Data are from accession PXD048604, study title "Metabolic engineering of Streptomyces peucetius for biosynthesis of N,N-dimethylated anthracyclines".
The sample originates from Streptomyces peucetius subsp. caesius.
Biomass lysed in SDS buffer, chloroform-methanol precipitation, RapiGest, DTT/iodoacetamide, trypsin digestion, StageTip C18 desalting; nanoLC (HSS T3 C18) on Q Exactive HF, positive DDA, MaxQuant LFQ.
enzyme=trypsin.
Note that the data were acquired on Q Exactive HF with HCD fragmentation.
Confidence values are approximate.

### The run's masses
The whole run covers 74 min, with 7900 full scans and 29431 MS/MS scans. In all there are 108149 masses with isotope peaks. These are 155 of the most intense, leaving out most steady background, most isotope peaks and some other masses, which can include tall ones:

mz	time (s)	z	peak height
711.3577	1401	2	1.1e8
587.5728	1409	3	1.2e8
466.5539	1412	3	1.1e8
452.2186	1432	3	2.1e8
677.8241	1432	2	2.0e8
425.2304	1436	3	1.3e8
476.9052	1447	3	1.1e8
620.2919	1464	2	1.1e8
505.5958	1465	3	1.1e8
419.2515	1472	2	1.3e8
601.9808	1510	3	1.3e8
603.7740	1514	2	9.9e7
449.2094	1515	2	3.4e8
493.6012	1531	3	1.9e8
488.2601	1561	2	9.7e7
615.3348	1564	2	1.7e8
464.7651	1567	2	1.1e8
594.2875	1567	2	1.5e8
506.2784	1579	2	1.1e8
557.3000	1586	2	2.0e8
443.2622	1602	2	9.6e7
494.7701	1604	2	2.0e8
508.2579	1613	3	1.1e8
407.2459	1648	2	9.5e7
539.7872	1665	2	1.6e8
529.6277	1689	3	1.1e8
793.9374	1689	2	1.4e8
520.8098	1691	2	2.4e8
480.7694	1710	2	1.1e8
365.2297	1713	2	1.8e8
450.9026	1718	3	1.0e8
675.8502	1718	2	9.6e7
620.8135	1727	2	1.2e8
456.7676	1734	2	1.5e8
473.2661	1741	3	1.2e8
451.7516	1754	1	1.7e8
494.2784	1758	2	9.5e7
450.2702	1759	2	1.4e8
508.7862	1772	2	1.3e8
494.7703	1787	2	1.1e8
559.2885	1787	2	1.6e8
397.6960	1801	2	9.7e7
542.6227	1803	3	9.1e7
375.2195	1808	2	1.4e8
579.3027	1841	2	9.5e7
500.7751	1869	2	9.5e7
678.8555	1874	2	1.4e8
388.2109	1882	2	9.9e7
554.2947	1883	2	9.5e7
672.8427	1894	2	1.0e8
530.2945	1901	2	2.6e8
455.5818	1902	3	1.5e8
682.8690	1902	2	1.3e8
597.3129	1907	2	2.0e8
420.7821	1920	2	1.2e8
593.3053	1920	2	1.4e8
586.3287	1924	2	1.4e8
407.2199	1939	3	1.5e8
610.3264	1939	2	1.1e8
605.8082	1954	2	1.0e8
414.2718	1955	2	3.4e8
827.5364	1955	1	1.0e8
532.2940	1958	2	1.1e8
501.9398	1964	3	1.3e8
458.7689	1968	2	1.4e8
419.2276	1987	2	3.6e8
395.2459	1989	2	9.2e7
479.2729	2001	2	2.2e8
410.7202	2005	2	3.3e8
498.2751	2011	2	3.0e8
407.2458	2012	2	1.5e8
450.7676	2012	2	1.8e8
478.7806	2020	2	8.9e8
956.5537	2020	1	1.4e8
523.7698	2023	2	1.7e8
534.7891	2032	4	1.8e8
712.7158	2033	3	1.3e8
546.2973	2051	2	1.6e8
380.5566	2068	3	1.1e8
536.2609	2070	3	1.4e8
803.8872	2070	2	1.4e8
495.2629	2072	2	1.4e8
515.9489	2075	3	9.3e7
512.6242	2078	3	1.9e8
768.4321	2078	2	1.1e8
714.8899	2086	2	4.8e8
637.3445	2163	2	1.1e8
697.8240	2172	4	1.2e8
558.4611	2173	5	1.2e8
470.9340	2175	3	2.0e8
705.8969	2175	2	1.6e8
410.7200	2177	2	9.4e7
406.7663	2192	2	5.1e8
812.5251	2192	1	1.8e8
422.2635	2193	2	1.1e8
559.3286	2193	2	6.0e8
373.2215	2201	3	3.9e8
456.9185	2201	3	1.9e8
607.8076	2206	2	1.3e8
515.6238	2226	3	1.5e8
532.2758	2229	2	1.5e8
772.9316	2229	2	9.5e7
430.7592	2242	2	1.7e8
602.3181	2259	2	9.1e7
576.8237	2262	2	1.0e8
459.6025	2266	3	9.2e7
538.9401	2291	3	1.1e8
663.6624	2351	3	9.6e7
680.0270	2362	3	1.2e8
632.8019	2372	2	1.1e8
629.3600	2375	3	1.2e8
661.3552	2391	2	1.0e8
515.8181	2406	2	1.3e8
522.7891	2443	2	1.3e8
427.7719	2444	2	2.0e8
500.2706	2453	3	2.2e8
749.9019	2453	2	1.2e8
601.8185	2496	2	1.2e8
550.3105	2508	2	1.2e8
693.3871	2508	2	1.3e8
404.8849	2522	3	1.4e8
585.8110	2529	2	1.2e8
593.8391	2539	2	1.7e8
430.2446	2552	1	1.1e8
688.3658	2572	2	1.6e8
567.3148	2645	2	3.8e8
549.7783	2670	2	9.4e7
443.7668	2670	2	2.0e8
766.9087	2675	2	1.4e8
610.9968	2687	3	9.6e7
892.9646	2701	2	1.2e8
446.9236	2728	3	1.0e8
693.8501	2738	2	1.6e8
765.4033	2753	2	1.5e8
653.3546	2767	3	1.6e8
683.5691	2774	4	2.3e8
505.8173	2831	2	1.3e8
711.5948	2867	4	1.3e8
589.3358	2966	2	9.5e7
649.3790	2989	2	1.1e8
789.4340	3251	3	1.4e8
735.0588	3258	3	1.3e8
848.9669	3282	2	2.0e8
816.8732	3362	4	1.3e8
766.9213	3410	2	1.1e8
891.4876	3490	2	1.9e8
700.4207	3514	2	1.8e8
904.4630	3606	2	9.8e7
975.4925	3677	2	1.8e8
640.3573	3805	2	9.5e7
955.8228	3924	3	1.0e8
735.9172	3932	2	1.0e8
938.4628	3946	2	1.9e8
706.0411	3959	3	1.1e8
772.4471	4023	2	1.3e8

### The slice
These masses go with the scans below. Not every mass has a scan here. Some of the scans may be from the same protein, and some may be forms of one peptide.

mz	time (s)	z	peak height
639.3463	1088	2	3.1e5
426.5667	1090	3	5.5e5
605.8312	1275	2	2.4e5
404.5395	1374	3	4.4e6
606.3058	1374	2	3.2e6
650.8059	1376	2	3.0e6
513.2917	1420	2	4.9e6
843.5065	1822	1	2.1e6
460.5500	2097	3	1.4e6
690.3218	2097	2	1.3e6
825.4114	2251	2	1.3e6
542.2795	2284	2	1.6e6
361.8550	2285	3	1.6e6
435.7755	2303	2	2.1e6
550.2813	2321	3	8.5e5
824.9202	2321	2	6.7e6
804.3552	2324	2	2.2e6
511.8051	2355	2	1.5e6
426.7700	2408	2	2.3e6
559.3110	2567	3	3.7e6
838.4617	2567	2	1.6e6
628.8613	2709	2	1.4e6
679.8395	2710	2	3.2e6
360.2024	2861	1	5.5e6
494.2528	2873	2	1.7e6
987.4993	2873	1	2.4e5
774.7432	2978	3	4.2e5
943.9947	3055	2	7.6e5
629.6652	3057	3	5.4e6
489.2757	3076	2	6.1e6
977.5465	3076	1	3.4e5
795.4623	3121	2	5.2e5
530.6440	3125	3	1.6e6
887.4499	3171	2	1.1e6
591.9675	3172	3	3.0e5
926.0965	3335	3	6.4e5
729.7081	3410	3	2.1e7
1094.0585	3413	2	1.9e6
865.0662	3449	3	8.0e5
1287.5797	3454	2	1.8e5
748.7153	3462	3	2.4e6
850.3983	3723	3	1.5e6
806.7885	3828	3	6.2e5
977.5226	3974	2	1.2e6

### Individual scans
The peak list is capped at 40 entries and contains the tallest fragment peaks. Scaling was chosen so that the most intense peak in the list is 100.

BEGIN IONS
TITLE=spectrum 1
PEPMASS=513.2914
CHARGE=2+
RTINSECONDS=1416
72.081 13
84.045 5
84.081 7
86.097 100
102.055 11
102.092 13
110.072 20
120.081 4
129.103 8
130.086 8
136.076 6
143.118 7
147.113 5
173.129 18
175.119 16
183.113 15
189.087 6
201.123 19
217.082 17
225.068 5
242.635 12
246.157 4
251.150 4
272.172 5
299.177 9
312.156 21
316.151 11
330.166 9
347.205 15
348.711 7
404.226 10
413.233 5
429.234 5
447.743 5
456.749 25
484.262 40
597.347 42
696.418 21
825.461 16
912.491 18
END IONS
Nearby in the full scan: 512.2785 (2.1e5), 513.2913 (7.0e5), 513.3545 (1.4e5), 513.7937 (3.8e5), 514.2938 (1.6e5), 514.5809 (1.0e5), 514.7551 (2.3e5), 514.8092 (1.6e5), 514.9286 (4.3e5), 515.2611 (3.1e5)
Peak assignments: y1+ +R = 175.119; y2+ +A = 246.157; y3+ +T = 347.205; y4+ +H = 484.262; y4++ = 242.635; y5+ +L = 597.347; y5++ = 299.177; y6+ +V = 696.418; y6++ = 348.711; y7+ +E = 825.461; y7++ = 413.233; y8+ +S = 912.491; y8++ = 456.749; b2+ +IS = 201.123; b3+ +E = 330.166; b4+ +V = 429.234; y7-H2O++ = 404.226; y8-H2O++ = 447.743; b2-H2O+ = 183.113; b3-H2O+ = 312.156; a2+ = 173.129; internal SE-CO = 189.087; internal SE = 217.082; internal LH = 251.150; internal SEV = 316.151; Imm-V = 72.081; Imm-E-H2O = 84.045; Imm-L/I = 86.097; Imm-E = 102.055; Imm-H = 110.072
Putative peptide: ISEVLHTAR (confidence 99%)

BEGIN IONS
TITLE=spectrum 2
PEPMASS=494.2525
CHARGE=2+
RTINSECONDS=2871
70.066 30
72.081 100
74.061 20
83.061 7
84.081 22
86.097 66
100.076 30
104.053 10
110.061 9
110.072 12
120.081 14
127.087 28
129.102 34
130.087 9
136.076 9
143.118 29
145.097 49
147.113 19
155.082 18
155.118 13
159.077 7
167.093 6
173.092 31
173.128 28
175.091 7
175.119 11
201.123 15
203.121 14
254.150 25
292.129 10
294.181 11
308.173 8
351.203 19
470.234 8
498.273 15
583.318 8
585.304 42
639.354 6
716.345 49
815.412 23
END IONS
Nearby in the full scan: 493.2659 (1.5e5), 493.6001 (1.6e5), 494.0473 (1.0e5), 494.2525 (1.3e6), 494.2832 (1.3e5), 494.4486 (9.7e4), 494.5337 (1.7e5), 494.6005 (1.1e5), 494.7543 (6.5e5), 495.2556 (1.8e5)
Peak assignments: y1+ +K = 147.113; y2+ +F = 294.181; y3+ +G = 351.203; y4+ +F = 498.273; y5+ +S = 585.304; y6+ +M = 716.345; y7+ +V = 815.412; b2+ +AT = 173.092; y1-H2O+ = 129.102; y1-NH3+ = 130.087; b2-H2O+ = 155.082; b3-H2O+ = 254.150; a2+ = 145.097; internal TV-CO = 173.128; internal TV = 201.123; internal SFG = 292.129; Imm-V = 72.081; Imm-T = 74.061; Imm-K-NH3 = 84.081; Imm-M = 104.053; Imm-F = 120.081
Putative peptide: ATVMSFGFK (confidence 99%)

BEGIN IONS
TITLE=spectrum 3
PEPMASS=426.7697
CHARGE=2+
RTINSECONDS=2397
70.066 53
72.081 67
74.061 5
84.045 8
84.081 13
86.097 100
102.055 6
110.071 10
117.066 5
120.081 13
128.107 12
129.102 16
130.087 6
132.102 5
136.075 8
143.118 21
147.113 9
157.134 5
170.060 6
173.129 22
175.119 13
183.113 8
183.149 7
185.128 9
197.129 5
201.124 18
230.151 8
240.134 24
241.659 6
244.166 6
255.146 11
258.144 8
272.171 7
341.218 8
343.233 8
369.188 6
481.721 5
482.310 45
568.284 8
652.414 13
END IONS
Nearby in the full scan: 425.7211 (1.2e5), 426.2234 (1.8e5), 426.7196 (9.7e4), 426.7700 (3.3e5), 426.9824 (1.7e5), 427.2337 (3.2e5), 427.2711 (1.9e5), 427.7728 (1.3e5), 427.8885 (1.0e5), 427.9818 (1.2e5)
Peak assignments: y1+ +R = 175.119; y2+ +P = 272.171; y4+ +PL = 482.310; y4++ = 241.659; y6+ +GL = 652.414; b2+ +VT = 201.124; b3+ +G = 258.144; y2-NH3+ = 255.146; b2-H2O+ = 183.113; b3-H2O+ = 240.134; a2+ = 173.129; a3+ = 230.151; Imm-P = 70.066; Imm-V = 72.081; Imm-T = 74.061; Imm-L/I = 86.097
Putative peptide: VTGLPLPR (confidence 99%)

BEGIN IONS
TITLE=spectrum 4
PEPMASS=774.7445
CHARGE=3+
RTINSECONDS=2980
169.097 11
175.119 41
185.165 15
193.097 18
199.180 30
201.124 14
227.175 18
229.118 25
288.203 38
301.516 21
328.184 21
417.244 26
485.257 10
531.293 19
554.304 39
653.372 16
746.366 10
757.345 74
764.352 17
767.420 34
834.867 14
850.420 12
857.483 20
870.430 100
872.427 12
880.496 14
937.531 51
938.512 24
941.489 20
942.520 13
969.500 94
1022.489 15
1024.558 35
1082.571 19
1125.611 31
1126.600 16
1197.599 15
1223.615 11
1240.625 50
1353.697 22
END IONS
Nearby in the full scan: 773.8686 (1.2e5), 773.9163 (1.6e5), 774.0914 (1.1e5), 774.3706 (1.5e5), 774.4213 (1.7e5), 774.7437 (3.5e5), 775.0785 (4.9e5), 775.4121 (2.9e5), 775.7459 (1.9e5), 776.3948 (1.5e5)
Peak assignments: y1+ +R = 175.119; y2+ +L = 288.203; y3+ +E = 417.244; y4+ +H = 554.304; y5+ +V = 653.372; y6+ +N = 767.420; y7+ +L = 880.496; y8+ +G = 937.531; y9+ +S = 1024.558; y10+ +T = 1125.611; y11+ +D = 1240.625; y12+ +I = 1353.697; b7+ = 757.345; b8+ +L = 870.430; b9+ +V = 969.500; b9++ = 485.257; b10+ +I = 1082.571; b11+ +D = 1197.599; y11-NH3+ = 1223.615; internal DL-CO = 201.124; internal DL = 229.118; internal DLV = 328.184
Putative peptide: ELRGDADLVIDTSGLNVHELR (confidence 99%)

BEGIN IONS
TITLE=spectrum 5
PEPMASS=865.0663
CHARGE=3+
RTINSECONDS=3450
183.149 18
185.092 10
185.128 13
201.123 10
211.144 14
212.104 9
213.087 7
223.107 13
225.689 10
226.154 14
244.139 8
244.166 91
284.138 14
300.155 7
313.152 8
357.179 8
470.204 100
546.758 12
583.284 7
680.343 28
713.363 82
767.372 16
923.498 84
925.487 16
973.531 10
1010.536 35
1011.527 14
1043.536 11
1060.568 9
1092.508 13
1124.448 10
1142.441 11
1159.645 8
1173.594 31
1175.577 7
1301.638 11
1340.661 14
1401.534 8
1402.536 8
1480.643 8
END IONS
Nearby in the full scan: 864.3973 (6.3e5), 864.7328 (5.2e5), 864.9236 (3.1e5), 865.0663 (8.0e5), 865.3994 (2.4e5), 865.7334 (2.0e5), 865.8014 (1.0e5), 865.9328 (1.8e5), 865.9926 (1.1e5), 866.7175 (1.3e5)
Peak assignments: y2+ +PK = 244.166; y6+ = 713.363; y6++ = 357.179; y8+ +PL = 923.498; y9+ +S = 1010.536; y10+ +Y = 1173.594; y12+ +GA = 1301.638; b2+ +AL = 185.128; b3+ +D = 300.155; b12+ = 1142.441; y2-H2O+ = 226.154; b12-H2O+ = 1124.448; internal PL-CO = 183.149; internal SP = 185.092; internal PL = 211.144; internal PN = 212.104; internal DP = 213.087; internal PW = 284.138; internal PNT = 313.152; internal PWAD = 470.204; internal PLPWAD = 680.343
Putative peptide: ALDDDEGPNTGGM(+15.99)GAYSPLPWADPK picked at isotope +3 (confidence 85%)

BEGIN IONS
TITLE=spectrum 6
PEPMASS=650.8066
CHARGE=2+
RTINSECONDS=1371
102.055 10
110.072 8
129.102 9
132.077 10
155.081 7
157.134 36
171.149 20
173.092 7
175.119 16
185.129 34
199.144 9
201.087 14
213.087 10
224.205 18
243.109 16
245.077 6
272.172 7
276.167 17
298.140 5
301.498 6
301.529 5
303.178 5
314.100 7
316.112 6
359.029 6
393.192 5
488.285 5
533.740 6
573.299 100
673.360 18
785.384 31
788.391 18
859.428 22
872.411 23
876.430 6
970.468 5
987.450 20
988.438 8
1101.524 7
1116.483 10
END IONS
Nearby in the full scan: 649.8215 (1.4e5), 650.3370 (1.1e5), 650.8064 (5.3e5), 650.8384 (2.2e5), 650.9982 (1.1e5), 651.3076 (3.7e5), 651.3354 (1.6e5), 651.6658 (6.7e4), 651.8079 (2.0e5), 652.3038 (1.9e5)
Peak assignments: y1+ +R = 175.119; y2+ +T = 276.167; y5+ +PAE = 573.299; y7+ +PD = 785.384; y7++ = 393.192; y8+ +S = 872.411; y10+ +ED = 1116.483; b2+ +LA = 185.129; a2+ = 157.134; internal AE-CO = 173.092; internal AE = 201.087; internal PD = 213.087; internal ED = 245.077; internal PAE = 298.140; internal AED = 316.112; Imm-E = 102.055
Putative peptide: LAEDSPDPAETR (confidence 99%)

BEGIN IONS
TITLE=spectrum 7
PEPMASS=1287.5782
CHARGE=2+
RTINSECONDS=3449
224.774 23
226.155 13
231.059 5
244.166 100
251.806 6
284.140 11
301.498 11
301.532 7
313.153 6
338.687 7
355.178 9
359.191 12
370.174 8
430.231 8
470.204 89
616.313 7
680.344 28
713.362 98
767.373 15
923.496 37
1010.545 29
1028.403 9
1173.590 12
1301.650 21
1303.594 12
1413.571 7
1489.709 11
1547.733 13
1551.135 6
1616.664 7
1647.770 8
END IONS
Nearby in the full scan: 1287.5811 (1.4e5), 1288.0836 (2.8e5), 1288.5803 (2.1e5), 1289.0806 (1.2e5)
Peak assignments: y2+ +PK = 244.166; y3+ +D = 359.191; y4+ +A = 430.231; y5+ +W = 616.313; y6+ +P = 713.362; y8+ +PL = 923.496; y10+ +YS = 1173.590; y12+ +GA = 1301.650; y14+ +GM = 1489.709; y16+ +TG = 1647.770; b10+ = 1028.403; y2-H2O+ = 226.155; internal DD = 231.059; internal PW = 284.140; internal PNT = 313.153; internal PWA = 355.178; internal GPNT = 370.174; internal PWAD = 470.204
Putative peptide: ALDDDEGPNTGGMGAYSPLPWADPK (confidence 99%)

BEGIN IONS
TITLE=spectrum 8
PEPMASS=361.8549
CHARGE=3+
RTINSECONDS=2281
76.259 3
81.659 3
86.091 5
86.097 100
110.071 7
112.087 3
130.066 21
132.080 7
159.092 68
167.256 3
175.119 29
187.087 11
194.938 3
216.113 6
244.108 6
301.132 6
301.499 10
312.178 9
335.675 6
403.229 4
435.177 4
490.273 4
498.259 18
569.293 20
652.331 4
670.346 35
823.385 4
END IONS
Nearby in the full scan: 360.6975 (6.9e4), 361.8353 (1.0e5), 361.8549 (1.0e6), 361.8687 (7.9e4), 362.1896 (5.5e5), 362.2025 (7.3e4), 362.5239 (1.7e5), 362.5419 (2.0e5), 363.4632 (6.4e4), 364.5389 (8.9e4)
Peak assignments: y1+ +R = 175.119; y2+ +H = 312.178; y3+ +W = 498.259; y4+ +A = 569.293; y5+ +T = 670.346; y5++ = 335.675; y5-H2O+ = 652.331; internal GW-CO = 216.113; internal GW = 244.108; internal GGW = 301.132; Imm-L/I = 86.097; Imm-H = 110.071; Imm-R-NH3 = 112.087; Imm-W = 159.092
Putative peptide: IGGWTAWHR (confidence 99%)

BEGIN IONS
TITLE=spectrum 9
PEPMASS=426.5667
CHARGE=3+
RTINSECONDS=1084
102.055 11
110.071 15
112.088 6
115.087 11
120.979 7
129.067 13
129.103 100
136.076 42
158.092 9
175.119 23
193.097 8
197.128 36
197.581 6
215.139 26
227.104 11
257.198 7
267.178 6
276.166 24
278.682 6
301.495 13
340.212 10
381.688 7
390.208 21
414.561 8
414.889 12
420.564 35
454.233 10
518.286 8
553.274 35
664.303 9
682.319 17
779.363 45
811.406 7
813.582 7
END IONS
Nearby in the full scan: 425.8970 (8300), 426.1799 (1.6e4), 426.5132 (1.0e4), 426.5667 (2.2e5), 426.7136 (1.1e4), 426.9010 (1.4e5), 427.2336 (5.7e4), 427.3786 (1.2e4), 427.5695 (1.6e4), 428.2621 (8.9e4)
Peak assignments: y1+ +R = 175.119; y2+ +T = 276.166; y3+ +N = 390.208; y4+ +Y = 553.274; y5+ +E = 682.319; y6+ +P = 779.363; y7++ +K = 454.233; y8++ +K = 518.286; y1-NH3+ = 158.092; y5-H2O+ = 664.303; a1+ = 102.055; a2+ = 215.139; precursor-H2O+++ = 420.564; internal PE = 227.104; internal KK = 257.198; Imm-R-NH3 = 112.088; Imm-Y = 136.076
Putative peptide: EIKKPEYNTR (confidence 99%)

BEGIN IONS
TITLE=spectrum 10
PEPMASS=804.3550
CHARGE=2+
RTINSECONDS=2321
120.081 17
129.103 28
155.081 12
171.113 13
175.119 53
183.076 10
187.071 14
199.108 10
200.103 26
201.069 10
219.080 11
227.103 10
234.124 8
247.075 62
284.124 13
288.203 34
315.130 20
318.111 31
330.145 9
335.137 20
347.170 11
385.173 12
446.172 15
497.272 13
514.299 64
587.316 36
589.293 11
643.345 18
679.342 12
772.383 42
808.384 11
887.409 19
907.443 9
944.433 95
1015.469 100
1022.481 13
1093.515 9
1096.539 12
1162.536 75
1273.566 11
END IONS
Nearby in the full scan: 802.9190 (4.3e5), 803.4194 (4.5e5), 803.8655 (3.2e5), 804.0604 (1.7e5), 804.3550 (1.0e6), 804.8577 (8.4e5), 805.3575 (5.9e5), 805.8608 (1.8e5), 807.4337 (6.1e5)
Peak assignments: y1+ +R = 175.119; y2+ +L = 288.203; y4+ +PE = 514.299; y5+ +E = 643.345; y6+ +E = 772.383; y7+ +D = 887.409; y8+ +G = 944.433; y9+ +A = 1015.469; y10+ +F = 1162.536; b2+ +MD = 247.075; b3+ +A = 318.111; b4+ +Q = 446.172; y4-NH3+ = 497.272; y11-NH3+ = 1273.566; a2+ = 219.080; internal DA = 187.071; internal EP-CO = 199.108; internal AQ = 200.103; internal EP = 227.103; internal DAQ = 315.130; internal AQF = 347.170; Imm-F = 120.081
Putative peptide: MDAQFAGDEEPELR (confidence 99%)

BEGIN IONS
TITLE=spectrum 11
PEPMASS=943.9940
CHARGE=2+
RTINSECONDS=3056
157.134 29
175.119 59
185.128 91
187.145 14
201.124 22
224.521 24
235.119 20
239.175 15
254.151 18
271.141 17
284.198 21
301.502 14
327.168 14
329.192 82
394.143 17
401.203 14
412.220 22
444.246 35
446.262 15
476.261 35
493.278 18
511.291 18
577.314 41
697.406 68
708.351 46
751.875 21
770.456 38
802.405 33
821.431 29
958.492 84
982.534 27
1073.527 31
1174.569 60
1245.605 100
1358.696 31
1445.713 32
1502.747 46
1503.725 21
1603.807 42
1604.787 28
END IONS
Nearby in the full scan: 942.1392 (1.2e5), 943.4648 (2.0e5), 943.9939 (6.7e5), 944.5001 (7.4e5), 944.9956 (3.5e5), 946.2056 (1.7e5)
Peak assignments: y1+ +R = 175.119; y3+ +PG = 329.192; y4+ +F = 476.261; y5+ +T = 577.314; y6+ +M = 708.351; y7+ +L = 821.431; y8+ +H = 958.492; y9+ +D = 1073.527; y10+ +T = 1174.569; y11+ +A = 1245.605; y12+ +I = 1358.696; y13+ +S = 1445.713; y14+ +G = 1502.747; y14++ = 751.875; y15+ +T = 1603.807; y15++ = 802.405; b2+ +IA = 185.128; b3+ +V = 284.198; b6-H2O+ = 511.291; a2+ = 157.134; internal VT = 201.124; internal IATD = 401.203
Putative peptide: IAVTGSIATDHLMTFPGR (confidence 99%)

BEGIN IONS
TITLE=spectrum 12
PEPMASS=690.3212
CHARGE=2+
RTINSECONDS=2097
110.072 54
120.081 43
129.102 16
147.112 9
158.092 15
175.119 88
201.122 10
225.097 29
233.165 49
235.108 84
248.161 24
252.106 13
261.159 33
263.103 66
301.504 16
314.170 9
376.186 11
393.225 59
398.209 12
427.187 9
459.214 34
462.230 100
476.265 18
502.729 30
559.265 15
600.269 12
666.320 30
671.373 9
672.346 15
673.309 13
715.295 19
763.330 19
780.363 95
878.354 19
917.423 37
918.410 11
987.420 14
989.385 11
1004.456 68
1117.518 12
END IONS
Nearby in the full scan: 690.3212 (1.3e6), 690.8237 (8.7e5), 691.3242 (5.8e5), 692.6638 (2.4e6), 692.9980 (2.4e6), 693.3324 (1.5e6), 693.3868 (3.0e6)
Peak assignments: y1+ +R = 175.119; y3+ +FA = 393.225; y6+ +SAD = 666.320; y7+ +N = 780.363; y8+ +H = 917.423; y8++ = 459.214; y9+ +S = 1004.456; y9++ = 502.729; b2+ +DF = 263.103; b3+ +I = 376.186; b9+ = 987.420; y1-NH3+ = 158.092; y7-NH3+ = 763.330; a2+ = 235.108; internal IS = 201.122; internal SH = 225.097; internal FI-CO = 233.165; internal FI = 261.159; Imm-H = 110.072; Imm-F = 120.081
Putative peptide: DFISHNSADFAR (confidence 99%)

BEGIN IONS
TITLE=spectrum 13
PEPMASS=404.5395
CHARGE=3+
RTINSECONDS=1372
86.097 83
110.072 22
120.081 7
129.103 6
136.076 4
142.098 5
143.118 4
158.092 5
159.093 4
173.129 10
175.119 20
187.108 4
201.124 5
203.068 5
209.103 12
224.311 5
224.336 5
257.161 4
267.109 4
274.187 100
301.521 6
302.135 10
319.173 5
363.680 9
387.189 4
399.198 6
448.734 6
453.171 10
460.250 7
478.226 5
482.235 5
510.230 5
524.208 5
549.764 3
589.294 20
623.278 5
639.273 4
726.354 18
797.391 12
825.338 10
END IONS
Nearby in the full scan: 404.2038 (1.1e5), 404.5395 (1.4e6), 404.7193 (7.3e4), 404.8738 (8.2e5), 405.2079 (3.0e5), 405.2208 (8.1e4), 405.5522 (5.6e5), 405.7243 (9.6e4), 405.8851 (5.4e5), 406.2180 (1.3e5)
Peak assignments: y1+ +R = 175.119; y2+ +V = 274.187; y4+ +AD = 460.250; y5+ +E = 589.294; y6+ +H = 726.354; y6++ = 363.680; y7+ +A = 797.391; y7++ = 399.198; y8++ +V = 448.734; y10++ +SD = 549.764; b2+ +IS = 201.124; y1-NH3+ = 158.092; y2-NH3+ = 257.161; a2+ = 173.129; internal SD = 203.068; internal AH = 209.103; internal HE = 267.109; internal SDV = 302.135; internal HEAD = 453.171; Imm-L/I = 86.097; Imm-H = 110.072
Putative peptide: ISDVAHEADVR (confidence 99%)

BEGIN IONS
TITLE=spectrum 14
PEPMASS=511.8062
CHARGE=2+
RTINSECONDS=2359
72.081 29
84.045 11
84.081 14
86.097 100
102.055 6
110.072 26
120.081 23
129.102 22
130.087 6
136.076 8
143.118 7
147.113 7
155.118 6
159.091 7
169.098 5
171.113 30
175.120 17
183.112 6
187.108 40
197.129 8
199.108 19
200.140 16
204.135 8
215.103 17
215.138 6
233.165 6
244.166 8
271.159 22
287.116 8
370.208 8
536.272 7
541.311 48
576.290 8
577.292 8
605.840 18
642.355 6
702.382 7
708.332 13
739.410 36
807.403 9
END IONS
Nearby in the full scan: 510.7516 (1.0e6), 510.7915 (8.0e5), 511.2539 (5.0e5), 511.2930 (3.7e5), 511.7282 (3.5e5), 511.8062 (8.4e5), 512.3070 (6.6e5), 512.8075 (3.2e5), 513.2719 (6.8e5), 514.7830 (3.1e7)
Peak assignments: y5+ = 541.311; y5++ = 271.159; y6+ +T = 642.355; y7+ +P = 739.410; y7++ = 370.208; b2+ +LG = 171.113; a2+ = 143.118; Imm-L/I = 86.097
Putative peptide: LGLPTPATRP (confidence 65%)

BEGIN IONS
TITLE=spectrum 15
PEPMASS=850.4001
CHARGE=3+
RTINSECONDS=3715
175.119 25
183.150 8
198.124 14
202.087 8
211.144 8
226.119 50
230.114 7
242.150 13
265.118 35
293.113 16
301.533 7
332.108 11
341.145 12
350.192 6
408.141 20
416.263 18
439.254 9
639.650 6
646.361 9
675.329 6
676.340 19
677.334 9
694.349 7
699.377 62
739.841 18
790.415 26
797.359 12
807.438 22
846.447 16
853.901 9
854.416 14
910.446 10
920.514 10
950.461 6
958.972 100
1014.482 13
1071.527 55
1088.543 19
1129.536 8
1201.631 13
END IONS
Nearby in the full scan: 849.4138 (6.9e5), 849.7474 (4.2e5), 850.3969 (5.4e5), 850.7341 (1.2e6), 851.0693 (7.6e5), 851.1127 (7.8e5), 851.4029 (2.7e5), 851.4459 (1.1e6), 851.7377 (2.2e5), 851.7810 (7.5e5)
Peak assignments: y1+ +R = 175.119; y7+ = 790.415; y12++ = 675.329; y13++ +E = 739.841; y14++ +D = 797.359; y15++ +L = 853.901; y16++ +L = 910.446; y17++ +P = 958.972; y19++ +PQ = 1071.527; b2+ +YE = 293.113; b3+ +D = 408.141; y17-NH3++ = 950.461; y18-NH3++ = 1014.482; a2+ = 265.118; internal PL-CO = 183.150; internal PQ-CO = 198.124; internal PL = 211.144; internal PQ = 226.119; internal ASA = 230.114; internal DPQ = 341.145; internal PLLD = 439.254
Putative peptide: YEDPQPLLDEIAEMDEASATRR (confidence 90%)

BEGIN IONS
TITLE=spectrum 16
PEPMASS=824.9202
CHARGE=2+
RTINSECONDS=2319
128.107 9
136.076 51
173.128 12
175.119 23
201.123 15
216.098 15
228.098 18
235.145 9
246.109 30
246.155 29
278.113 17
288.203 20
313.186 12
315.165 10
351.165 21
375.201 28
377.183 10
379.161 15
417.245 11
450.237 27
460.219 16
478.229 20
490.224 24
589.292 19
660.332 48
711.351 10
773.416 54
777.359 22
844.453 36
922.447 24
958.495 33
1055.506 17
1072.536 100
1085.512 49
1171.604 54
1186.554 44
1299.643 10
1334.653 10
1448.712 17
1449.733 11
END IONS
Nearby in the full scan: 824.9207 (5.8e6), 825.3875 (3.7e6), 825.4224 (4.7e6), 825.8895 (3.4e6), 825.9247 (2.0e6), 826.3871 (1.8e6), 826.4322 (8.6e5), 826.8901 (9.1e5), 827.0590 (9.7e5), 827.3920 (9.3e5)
Peak assignments: y1+ +R = 175.119; y2+ +A = 246.155; y3+ +E = 375.201; y4+ +D = 490.224; y5+ +V = 589.292; y6+ +A = 660.332; y7+ +L = 773.416; y8+ +A = 844.453; y9+ +N = 958.495; y10+ +N = 1072.536; y11+ +V = 1171.604; y12+ +Y = 1334.653; y14+ +GG = 1448.712; b2+ +VT = 201.123; b4+ +GG = 315.165; b5+ +Y = 478.229; y10-NH3+ = 1055.506; b5-H2O+ = 460.219; a2+ = 173.128; a5+ = 450.237; internal TGG = 216.098; internal GGY = 278.113; internal YVN = 377.183; internal TGGY = 379.161; Imm-Y = 136.076
Putative peptide: VTGGYVNNALAVDEAR (confidence 99%)

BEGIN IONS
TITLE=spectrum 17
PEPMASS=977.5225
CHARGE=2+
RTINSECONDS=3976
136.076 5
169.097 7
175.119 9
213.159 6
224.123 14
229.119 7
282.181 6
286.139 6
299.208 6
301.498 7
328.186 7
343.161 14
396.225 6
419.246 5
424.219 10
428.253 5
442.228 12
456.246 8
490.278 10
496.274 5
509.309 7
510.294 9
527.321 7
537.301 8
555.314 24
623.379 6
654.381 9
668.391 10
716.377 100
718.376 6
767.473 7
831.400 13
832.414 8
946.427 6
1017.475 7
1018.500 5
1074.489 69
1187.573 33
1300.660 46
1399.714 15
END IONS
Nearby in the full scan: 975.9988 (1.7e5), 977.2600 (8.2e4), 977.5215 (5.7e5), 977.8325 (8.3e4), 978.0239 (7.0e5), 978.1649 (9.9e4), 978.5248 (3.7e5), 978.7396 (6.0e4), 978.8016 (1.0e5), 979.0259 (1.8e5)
Peak assignments: y1+ +R = 175.119; y3+ +ML = 419.246; y4+ +A = 490.278; y6+ +PE = 716.377; y7+ +D = 831.400; y8+ +D = 946.427; y9+ +A = 1017.475; y10+ +G = 1074.489; y11+ +I = 1187.573; y12+ +L = 1300.660; y13+ +V = 1399.714; b5+ = 442.228; b6+ +L = 555.314; b7+ +V = 654.381; b8+ +L = 767.473; b5-H2O+ = 424.219; b6-H2O+ = 537.301; a6+ = 527.321; internal LV = 213.159; internal LD = 229.119; internal GLD = 286.139; internal DLV = 328.186; internal GGLD = 343.161
Putative peptide: VGGLDLVLIGADDPEAMLR (confidence 99%)

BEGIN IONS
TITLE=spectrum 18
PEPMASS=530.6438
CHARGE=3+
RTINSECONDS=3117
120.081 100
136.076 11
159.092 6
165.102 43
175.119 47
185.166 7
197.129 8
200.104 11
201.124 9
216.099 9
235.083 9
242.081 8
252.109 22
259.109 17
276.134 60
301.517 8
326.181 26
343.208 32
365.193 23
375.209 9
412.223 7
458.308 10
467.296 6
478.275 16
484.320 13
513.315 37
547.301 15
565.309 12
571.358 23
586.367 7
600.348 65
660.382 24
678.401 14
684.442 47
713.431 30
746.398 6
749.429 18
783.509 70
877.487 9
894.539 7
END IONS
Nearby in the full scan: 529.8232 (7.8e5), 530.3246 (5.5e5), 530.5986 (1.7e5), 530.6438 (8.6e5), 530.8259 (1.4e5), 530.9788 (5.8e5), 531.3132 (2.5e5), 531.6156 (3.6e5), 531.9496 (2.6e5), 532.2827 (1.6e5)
Peak assignments: y1+ +R = 175.119; y3+ +PA = 343.208; y5+ +GI = 513.315; y6+ +S = 600.348; y7+ +L = 713.431; b2+ +NH = 252.109; b3+ +L = 365.193; b4+ +L = 478.275; b5+ +S = 565.309; b7+ +LA = 749.429; b8+ +Q = 877.487; y3-NH3+ = 326.181; b2-NH3+ = 235.083; b5-H2O+ = 547.301; b6-H2O+ = 660.382; internal AQ = 200.104; internal LS = 201.124
Putative peptide: NHLLSLAQLSGIPAR (confidence 99%)

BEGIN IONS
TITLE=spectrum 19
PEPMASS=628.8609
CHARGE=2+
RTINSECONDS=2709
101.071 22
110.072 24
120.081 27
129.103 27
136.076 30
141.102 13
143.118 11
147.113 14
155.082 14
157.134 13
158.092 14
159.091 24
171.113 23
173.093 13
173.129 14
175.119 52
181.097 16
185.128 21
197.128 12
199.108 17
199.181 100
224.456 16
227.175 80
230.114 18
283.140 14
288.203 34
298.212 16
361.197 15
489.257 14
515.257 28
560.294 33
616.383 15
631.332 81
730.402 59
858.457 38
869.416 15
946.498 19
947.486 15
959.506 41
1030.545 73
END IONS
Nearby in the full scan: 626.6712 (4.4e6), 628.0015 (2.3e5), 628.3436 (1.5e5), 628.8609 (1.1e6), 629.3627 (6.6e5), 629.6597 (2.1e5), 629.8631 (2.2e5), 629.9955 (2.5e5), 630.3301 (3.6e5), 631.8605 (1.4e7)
Peak assignments: y1+ +R = 175.119; y2+ +W = 361.197; y3+ +Q = 489.257; y4+ +A = 560.294; y5+ +A = 631.332; y6+ +V = 730.402; y7+ +Q = 858.457; y8+ +T = 959.506; y9+ +A = 1030.545; b2+ +IL = 227.175; b3+ +A = 298.212; y1-NH3+ = 158.092; a2+ = 199.181; internal VA-CO = 143.118; internal AT-H2O = 155.082; internal LA-CO = 157.134; internal VA = 171.113; internal AT = 173.093; internal LA = 185.128; internal TQ = 230.114; Imm-Q = 101.071; Imm-W = 159.091
Putative peptide: ILATQVAAQWR (confidence 99%)

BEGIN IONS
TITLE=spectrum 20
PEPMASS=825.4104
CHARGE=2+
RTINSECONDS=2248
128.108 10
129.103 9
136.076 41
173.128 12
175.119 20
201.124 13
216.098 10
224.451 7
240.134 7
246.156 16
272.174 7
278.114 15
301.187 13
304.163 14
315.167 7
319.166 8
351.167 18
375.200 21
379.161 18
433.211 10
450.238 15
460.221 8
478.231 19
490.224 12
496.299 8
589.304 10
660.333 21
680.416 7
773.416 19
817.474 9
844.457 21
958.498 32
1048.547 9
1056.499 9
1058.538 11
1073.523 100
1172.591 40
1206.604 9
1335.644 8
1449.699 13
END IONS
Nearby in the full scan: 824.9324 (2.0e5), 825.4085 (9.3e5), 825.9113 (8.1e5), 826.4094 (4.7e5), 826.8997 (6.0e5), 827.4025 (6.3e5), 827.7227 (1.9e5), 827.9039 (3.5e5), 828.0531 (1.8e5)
Relative to scan 16, this peptide measures about 0.98 Da heavier. Shared peaks include that scan's y1+, y2+, y3+, y4+, y6+, y7+, y8+ and y9+. Shifted by that mass: scan 16's y10+ to 1073.523, y11+ to 1172.591, y14+ to 1449.699.
Peak assignments: y1+ +R = 175.119; y2+ +A = 246.156; y3+ +E = 375.200; y4+ +D = 490.224; y6+ +AV = 660.333; y7+ +L = 773.416; y8+ +A = 844.457; y9+ +N = 958.498; y10+ +N(+0.98) = 1073.523; y11+ +V = 1172.591; y14+ +GGY = 1449.699; b2+ +VT = 201.124; b4+ +GG = 315.167; b5+ +Y = 478.231; y10-NH3+ = 1056.499; b3-H2O+ = 240.134; b5-H2O+ = 460.221; a2+ = 173.128; a5+ = 450.238; internal TGG = 216.098; internal GGY = 278.114; internal TGGY = 379.161; Imm-Y = 136.076
Putative peptide: VTGGYVN(+0.98)NALAVDEAR (confidence 98%)

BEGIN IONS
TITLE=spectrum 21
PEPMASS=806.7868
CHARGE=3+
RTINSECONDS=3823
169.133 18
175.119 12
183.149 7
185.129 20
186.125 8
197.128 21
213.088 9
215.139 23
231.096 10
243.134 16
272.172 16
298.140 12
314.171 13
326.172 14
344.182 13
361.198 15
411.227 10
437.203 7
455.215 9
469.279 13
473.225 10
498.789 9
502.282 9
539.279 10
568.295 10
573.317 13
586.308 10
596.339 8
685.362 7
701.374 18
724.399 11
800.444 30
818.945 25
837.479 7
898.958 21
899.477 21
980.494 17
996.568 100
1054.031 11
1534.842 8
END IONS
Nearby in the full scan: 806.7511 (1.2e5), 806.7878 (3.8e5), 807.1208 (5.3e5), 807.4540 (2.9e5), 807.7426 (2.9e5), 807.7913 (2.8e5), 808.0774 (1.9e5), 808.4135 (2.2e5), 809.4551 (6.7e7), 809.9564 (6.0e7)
Peak assignments: y1+ +R = 175.119; y2+ +P = 272.172; y3++ +V = 186.125; y4+ +M = 502.282; y5+ +A = 573.317; y6+ +Q = 701.374; y7+ +V = 800.444; y9+ +PV = 996.568; y9++ = 498.789; y14+ = 1534.842; b2+ +EL = 243.134; b3+ +T = 344.182; b4+ +E = 473.225; b5+ +L = 586.308; b3-H2O+ = 326.172; b4-H2O+ = 455.215; b5-H2O+ = 568.295; a2+ = 215.139; internal PV-CO = 169.133; internal PV = 197.128; internal TE-H2O = 213.088; internal TE = 231.096; internal PAE = 298.140; internal AEL = 314.171; internal PAEL = 411.227; internal PAELQ = 539.279
Putative peptide: ELTELLGKPAELQPVVQAMVPR (confidence 99%)

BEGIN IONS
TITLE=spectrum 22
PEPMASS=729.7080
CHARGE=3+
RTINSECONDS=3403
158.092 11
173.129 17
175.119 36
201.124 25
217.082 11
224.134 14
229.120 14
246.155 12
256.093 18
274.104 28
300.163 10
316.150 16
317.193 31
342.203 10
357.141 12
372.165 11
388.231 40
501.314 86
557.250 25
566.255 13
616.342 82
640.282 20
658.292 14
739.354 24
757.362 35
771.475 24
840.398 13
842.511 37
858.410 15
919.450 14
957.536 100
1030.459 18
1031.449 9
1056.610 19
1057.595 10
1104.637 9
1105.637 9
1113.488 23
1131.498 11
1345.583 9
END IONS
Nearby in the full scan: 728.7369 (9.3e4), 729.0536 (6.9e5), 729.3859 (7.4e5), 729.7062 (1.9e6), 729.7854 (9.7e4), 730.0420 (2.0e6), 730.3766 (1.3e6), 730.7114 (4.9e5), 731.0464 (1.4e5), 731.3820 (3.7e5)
Peak assignments: y1+ +R = 175.119; y2+ +A = 246.155; y3+ +A = 317.193; y4+ +A = 388.231; y5+ +L = 501.314; y6+ +D = 616.342; y8+ +LL = 842.511; y9+ +D = 957.536; y10+ +V = 1056.610; b3+ +YAH = 372.165; b6+ +GGA = 557.250; b7+ +T = 658.292; b8+ +V = 757.362; b9+ +T = 858.410; b11+ +GD = 1030.459; b12+ +T = 1131.498; b12++ = 566.255; y1-NH3+ = 158.092; y3-NH3+ = 300.163; b7-H2O+ = 640.282; b8-H2O+ = 739.354; b9-H2O+ = 840.398; b12-H2O+ = 1113.488; internal TV-CO = 173.129; internal TV = 201.124; internal DT = 217.082; internal DL = 229.120; internal TGD-H2O = 256.093; internal TGD = 274.104; internal DTV = 316.150; internal DLL = 342.203
Putative peptide: YAHGGATVTGDTVDLLDLAAAR (confidence 99%)

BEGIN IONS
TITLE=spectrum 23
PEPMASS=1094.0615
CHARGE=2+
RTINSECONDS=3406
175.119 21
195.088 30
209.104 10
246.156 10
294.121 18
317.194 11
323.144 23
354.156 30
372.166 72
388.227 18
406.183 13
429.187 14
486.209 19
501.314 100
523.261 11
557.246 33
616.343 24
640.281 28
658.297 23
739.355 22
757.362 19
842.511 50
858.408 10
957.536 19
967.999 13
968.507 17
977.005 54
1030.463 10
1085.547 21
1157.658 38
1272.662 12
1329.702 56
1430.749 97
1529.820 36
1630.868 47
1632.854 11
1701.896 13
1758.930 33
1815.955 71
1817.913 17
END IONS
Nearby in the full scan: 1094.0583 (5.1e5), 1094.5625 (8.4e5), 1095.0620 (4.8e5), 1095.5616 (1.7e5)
Same neutral mass as scan 22, in a different charge state and at about the same time. The peaks in common include that scan's y1+, y2+, y3+, y4+, y5+, y6+, y8+ and y9+.
Peak assignments: y1+ +R = 175.119; y2+ +A = 246.156; y3+ +A = 317.194; y4+ +A = 388.227; y5+ +L = 501.314; y6+ +D = 616.343; y8+ +LL = 842.511; y9+ +D = 957.536; y11+ +TV = 1157.658; y13+ +GD = 1329.702; y14+ +T = 1430.749; y15+ +V = 1529.820; y16+ +T = 1630.868; y17+ +A = 1701.896; y18+ +G = 1758.930; y19+ +G = 1815.955; y20++ +H = 977.005; b3+ +YAH = 372.166; b4+ +G = 429.187; b5+ +G = 486.209; b6+ +A = 557.246; b7+ +T = 658.297; b8+ +V = 757.362; b9+ +T = 858.408; b11+ +GD = 1030.463; y20-H2O++ = 967.999; b3-H2O+ = 354.156; b7-H2O+ = 640.281; b8-H2O+ = 739.355; precursor-NH3++ = 1085.547; internal HG = 195.088; internal AH = 209.104; internal AHGG = 323.144; y20-H2O++ isotope = 968.507
Putative peptide: YAHGGATVTGDTVDLLDLAAAR (confidence 99%)

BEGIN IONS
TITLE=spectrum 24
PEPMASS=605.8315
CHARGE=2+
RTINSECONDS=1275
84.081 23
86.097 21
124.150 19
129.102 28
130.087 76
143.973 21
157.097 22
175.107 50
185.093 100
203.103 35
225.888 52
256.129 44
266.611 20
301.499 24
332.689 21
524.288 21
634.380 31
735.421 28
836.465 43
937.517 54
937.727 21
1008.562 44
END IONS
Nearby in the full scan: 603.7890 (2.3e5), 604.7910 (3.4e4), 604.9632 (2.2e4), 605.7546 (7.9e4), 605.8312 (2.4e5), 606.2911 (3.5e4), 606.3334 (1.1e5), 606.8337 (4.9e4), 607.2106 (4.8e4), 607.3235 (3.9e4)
Peak assignments: y6+ = 634.380; y7+ +T = 735.421; y8+ +T = 836.465; y9+ +T = 937.517; y10+ +A = 1008.562; b2+ +TT = 203.103; y1-H2O+ = 129.102; y1-NH3+ = 130.087; b2-H2O+ = 185.093; b3-H2O+ = 256.129; a2+ = 175.107; Imm-K-NH3 = 84.081
Putative peptide: TTATTTTVSTVK (confidence 90%)

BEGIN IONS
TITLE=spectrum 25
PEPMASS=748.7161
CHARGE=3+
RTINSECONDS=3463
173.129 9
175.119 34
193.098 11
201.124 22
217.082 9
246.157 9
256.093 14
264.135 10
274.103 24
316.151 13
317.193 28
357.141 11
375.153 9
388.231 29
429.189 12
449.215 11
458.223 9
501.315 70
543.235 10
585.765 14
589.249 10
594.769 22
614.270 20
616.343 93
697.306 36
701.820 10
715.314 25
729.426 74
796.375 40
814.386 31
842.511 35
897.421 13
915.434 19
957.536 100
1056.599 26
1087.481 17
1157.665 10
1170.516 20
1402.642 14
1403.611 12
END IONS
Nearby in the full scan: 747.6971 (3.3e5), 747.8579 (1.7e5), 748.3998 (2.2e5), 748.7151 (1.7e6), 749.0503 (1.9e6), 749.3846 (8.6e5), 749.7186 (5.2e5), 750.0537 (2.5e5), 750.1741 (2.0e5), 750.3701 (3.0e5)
Against scan 23, this peptide measures about 57.02 Da heavier. The peaks in common include that scan's y2+, y3+, y4+, y5+, y6+, y8+, y9+ and y11+. Shifted by that mass: that scan's b3+ to 429.189, b5+ to 543.235, b6+ to 614.270, b7+ to 715.314, b8+ to 814.386.
Peak assignments: y1+ +R = 175.119; y2+ +A = 246.157; y3+ +A = 317.193; y4+ +A = 388.231; y5+ +L = 501.315; y6+ +D = 616.343; y7+ +L = 729.426; y8+ +L = 842.511; y9+ +D = 957.536; y10+ +V = 1056.599; y11+ +T = 1157.665; b3+ +(+57.02)-YAH = 429.189; b5+ +GG = 543.235; b6+ +A = 614.270; b7+ +T = 715.314; b8+ +V = 814.386; b9+ +T = 915.434; b9++ = 458.223; b11+ +GD = 1087.481; b12++ +T = 594.769; b14++ +VD = 701.820; b7-H2O+ = 697.306; b8-H2O+ = 796.375; b9-H2O+ = 897.421; b9-H2O++ = 449.215; b12-H2O+ = 1170.516; b12-H2O++ = 585.765; a1+ = 193.098; a2+ = 264.135; internal TV-CO = 173.129; internal TV = 201.124; internal DT = 217.082; internal TGD-H2O = 256.093; internal TGD = 274.103; internal DTV = 316.151; internal TGDT = 375.153
Putative peptide: (+57.02)-YAHGGATVTGDTVDLLDLAAAR (confidence 55%); alternatively YAH(+57.02)GGATVTGDTVDLLDLAAAR (confidence 15%)
Same sequence; the site is what is uncertain.

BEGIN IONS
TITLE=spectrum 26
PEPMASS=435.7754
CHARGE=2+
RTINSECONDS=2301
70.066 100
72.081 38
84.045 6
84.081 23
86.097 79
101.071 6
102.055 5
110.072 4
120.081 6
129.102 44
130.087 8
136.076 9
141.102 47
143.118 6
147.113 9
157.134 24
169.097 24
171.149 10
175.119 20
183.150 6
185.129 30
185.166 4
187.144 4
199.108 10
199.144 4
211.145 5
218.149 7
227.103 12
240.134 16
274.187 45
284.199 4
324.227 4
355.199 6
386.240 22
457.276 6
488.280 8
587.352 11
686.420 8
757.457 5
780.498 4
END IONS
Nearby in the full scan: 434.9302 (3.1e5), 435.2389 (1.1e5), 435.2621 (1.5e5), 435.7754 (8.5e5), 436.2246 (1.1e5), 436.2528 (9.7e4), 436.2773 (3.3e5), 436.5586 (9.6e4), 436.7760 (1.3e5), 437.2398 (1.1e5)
Peak assignments: y1+ +R = 175.119; y2+ +V = 274.187; y4+ +VD = 488.280; y5+ +V = 587.352; y6+ +V = 686.420; y7+ +A = 757.457; b2+ +IA = 185.129; b3+ +V = 284.199; a2+ = 157.134; Imm-V = 72.081; Imm-L/I = 86.097
Putative peptide: IAVVVDVR (confidence 99%)

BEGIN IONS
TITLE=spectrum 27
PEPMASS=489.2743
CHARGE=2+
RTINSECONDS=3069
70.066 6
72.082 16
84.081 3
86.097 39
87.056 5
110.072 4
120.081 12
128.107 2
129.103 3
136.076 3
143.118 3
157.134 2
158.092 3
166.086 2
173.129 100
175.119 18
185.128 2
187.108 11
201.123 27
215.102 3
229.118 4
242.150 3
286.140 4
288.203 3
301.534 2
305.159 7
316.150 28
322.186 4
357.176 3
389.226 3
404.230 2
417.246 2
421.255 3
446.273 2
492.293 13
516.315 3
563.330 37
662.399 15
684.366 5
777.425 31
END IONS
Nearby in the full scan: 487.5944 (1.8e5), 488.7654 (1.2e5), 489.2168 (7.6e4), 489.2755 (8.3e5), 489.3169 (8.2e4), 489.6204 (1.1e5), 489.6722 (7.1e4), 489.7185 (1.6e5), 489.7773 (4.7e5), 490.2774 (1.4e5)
Peak assignments: y1+ +R = 175.119; y2+ +F = 322.186; y3+ +V = 421.255; y4+ +A = 492.293; y5+ +A = 563.330; y6+ +V = 662.399; y7+ +D = 777.425; b2+ +SL = 201.123; b3+ +D = 316.150; y1-NH3+ = 158.092; y2-NH3+ = 305.159; y3-NH3+ = 404.230; a2+ = 173.129; internal DV-CO = 187.108; internal DV = 215.102; internal LD = 229.118; internal VAA = 242.150; internal DVA = 286.140; internal DVAA = 357.176; Imm-V = 72.082; Imm-L/I = 86.097; Imm-F = 120.081
Putative peptide: SLDVAAVFR (confidence 99%)

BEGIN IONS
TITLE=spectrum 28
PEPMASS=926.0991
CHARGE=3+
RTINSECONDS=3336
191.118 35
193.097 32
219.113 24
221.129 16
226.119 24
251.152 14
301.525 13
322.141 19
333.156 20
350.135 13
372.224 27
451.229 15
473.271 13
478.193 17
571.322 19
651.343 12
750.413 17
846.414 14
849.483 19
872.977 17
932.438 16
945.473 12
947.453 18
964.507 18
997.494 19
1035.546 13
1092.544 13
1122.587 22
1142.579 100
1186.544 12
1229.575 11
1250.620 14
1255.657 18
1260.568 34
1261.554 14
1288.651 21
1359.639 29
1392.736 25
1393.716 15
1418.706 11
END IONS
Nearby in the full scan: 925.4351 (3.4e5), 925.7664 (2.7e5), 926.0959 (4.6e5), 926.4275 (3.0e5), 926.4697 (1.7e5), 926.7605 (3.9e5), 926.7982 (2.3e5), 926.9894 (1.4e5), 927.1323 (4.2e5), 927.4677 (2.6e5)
Peak assignments: y3+ +PQK = 372.224; y4+ +T = 473.271; y7+ +C(+57.02)VN = 846.414; y8+ +V = 945.473; y9+ +F = 1092.544; a2+ = 221.129
Putative peptide: FTTSYEEAADFGDIHFVC(+57.02)VNTPQK (confidence 60%)

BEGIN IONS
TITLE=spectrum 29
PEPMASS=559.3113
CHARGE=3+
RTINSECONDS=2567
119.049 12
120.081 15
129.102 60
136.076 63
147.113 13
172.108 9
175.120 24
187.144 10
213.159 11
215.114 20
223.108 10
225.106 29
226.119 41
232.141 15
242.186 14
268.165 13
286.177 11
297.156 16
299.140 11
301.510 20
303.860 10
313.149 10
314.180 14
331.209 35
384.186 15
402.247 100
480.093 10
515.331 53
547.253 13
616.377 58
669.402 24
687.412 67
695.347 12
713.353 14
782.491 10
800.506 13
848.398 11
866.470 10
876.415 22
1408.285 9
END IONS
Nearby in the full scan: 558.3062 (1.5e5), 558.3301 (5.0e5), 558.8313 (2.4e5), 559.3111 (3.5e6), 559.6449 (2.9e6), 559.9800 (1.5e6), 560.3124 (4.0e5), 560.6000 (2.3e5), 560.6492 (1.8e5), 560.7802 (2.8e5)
Peak assignments: y1+ +R = 175.120; y2+ +G = 232.141; y3+ +V = 331.209; y4+ +A = 402.247; y5+ +L = 515.331; y6+ +T = 616.377; y7+ +A = 687.412; y8+ +L = 800.506; b7+ = 713.353; b8+ +Y = 876.415; y2-NH3+ = 215.114; y3-NH3+ = 314.180; y7-H2O+ = 669.402; y8-H2O+ = 782.491; b3-NH3+ = 313.149; b7-H2O+ = 695.347; internal PQ = 226.119; internal LAT-H2O = 268.165; internal LAT = 286.177; internal PQA = 297.156; internal PQAS = 384.186; internal PQASY = 547.253; Imm-Y = 136.076
Putative peptide: SNKPQASYLATLAVGR (confidence 99%)

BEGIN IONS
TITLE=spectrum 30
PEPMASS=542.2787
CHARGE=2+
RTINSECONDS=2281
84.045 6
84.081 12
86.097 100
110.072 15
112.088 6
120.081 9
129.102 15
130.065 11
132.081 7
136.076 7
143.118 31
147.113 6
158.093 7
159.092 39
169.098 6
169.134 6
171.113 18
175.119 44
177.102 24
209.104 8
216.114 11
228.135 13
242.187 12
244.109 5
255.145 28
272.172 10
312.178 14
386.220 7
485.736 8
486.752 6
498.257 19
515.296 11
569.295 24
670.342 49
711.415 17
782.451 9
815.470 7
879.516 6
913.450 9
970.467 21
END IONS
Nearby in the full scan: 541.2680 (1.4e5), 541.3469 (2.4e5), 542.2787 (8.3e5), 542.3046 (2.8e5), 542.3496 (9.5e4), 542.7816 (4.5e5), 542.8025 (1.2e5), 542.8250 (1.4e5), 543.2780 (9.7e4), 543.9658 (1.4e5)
Same neutral mass as scan 8, in a different charge state and at about the same time. The peaks in common include scan 8's y1+, y2+, y3+, y4+ and y5+.
Peak assignments: y1+ +R = 175.119; y2+ +H = 312.178; y3+ +W = 498.257; y4+ +A = 569.295; y5+ +T = 670.342; y7+ +GW = 913.450; y8+ +G = 970.467; y8++ = 485.736; b2+ +IG = 171.113; b3+ +G = 228.135; y1-NH3+ = 158.093; a2+ = 143.118; internal GW-CO = 216.114; internal GW = 244.109; Imm-L/I = 86.097; Imm-H = 110.072; Imm-R-NH3 = 112.088; Imm-W = 159.092
Putative peptide: IGGWTAWHR (confidence 99%)

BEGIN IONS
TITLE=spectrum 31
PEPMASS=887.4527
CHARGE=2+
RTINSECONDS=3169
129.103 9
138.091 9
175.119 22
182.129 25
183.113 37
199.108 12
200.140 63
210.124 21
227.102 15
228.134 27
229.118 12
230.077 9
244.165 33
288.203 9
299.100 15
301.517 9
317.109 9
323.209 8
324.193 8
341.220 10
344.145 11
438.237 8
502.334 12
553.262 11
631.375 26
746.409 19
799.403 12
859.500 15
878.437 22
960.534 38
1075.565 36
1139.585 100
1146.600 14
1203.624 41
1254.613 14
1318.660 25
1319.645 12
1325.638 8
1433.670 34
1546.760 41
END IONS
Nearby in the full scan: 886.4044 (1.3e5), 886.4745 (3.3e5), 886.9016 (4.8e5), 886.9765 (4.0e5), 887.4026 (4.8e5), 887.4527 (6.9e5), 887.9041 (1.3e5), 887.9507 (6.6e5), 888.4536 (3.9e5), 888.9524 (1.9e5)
Peak assignments: y1+ +R = 175.119; y2+ +L = 288.203; y4+ +TI = 502.334; y5+ +E = 631.375; y6+ +D = 746.409; y7+ +L = 859.500; y8+ +T = 960.534; y9+ +D = 1075.565; y10+ +A = 1146.600; y11+ +G = 1203.624; y12+ +D = 1318.660; y13+ +D = 1433.670; y14+ +L = 1546.760; b2+ +QV = 228.134; b3+ +L = 341.220; b2-H2O+ = 210.124; b3-H2O+ = 323.209; b3-NH3+ = 324.193; b4-H2O+ = 438.237; b5-H2O+ = 553.262; a2+ = 200.140; precursor-H2O++ = 878.437; internal LD = 229.118; internal LDD = 344.145
Putative peptide: QVLDDGADTLDETILR (confidence 99%)

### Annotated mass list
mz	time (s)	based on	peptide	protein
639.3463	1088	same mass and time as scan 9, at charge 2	EIKKPEYNTR	-
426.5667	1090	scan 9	EIKKPEYNTR	-
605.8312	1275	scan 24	TTATTTTVSTVK	-
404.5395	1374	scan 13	ISDVAHEADVR	ABC transporter ATP-binding protein (A0ABY6IEV8)
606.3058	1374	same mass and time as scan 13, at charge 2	ISDVAHEADVR	ABC transporter ATP-binding protein (A0ABY6IEV8)
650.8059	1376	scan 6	LAEDSPDPAETR	-
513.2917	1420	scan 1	ISEVLHTAR	Carbohydrate kinase family protein (A0ABY6I3Y2)
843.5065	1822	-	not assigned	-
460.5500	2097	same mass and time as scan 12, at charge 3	DFISHNSADFAR	ABC transporter ATP-binding protein (A0ABY6IEV8)
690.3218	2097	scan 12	DFISHNSADFAR	ABC transporter ATP-binding protein (A0ABY6IEV8)
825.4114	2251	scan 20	VTGGYVN(+0.98)NALAVDEAR	-
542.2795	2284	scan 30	IGGWTAWHR	Aminopeptidase N (A0ABY6IFI5)
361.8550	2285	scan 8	IGGWTAWHR	Aminopeptidase N (A0ABY6IFI5)
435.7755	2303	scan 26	IAVVVDVR	rapZ
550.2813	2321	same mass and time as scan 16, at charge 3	VTGGYVNNALAVDEAR	-
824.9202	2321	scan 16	VTGGYVNNALAVDEAR	-
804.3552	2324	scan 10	MDAQFAGDEEPELR	rapZ
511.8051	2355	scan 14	LGLPTPATRP (uncertain)	-
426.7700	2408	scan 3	VTGLPLPR	ABC transporter ATP-binding protein (A0ABY6IEV8)
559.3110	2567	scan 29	SNKPQASYLATLAVGR	Aminopeptidase N (A0ABY6IFI5)
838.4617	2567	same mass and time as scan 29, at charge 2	SNKPQASYLATLAVGR	Aminopeptidase N (A0ABY6IFI5)
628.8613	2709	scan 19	ILATQVAAQWR	pucL
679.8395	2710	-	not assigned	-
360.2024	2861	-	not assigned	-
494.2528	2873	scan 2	ATVMSFGFK	rapZ
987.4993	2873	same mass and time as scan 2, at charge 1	ATVMSFGFK	rapZ
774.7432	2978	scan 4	ELRGDADLVIDTSGLNVHELR	rapZ
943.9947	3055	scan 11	IAVTGSIATDHLMTFPGR	Carbohydrate kinase family protein (A0ABY6I3Y2)
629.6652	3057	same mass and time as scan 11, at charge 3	IAVTGSIATDHLMTFPGR	Carbohydrate kinase family protein (A0ABY6I3Y2)
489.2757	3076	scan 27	SLDVAAVFR	-
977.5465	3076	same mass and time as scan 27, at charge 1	SLDVAAVFR	-
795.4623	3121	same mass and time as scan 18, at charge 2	NHLLSLAQLSGIPAR	ABC transporter ATP-binding protein (A0ABY6IEV8)
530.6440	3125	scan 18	NHLLSLAQLSGIPAR	ABC transporter ATP-binding protein (A0ABY6IEV8)
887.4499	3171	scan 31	QVLDDGADTLDETILR	-
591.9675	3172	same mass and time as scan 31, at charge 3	QVLDDGADTLDETILR	-
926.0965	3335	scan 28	FTTSYEEAADFGDIHFVC(+57.02)VNTPQK (uncertain)	-
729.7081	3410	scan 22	YAHGGATVTGDTVDLLDLAAAR	-
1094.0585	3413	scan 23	YAHGGATVTGDTVDLLDLAAAR	-
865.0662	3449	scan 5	ALDDDEGPNTGGM(+15.99)GAYSPLPWADPK picked at isotope +3	-
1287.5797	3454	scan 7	ALDDDEGPNTGGMGAYSPLPWADPK	-
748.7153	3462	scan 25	(+57.02)-YAHGGATVTGDTVDLLDLAAAR (uncertain)	-
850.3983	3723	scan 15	YEDPQPLLDEIAEMDEASATRR	-
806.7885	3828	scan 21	ELTELLGKPAELQPVVQAMVPR	-
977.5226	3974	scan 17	VGGLDLVLIGADDPEAMLR	Carbohydrate kinase family protein (A0ABY6I3Y2)

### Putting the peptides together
- Scans 1, 11 and 17: 3 peptides of Carbohydrate kinase family protein (OGH68_09480, A0ABY6I3Y2). These scans cover residues 3-20, 93-101 and 136-154 of its 324 residues.
- Scans 2, 4, 10 and 26: 4 peptides of RNase adapter RapZ (rapZ, A0ABY6I3E9). These scans cover residues 84-91, 157-177 and 180-202 of its 314 residues.
- Scans 3, 12, 13 and 18: 4 peptides of ABC transporter ATP-binding protein (OGH68_25160, A0ABY6IEV8). These scans cover residues 92-106, 213-224 and 259-277 of its 378 residues.
- Scans 8, 29 and 30: 2 peptides of Aminopeptidase N (OGH68_32705, A0ABY6IFI5). These scans cover residues 138-146 and 210-225 of its 506 residues.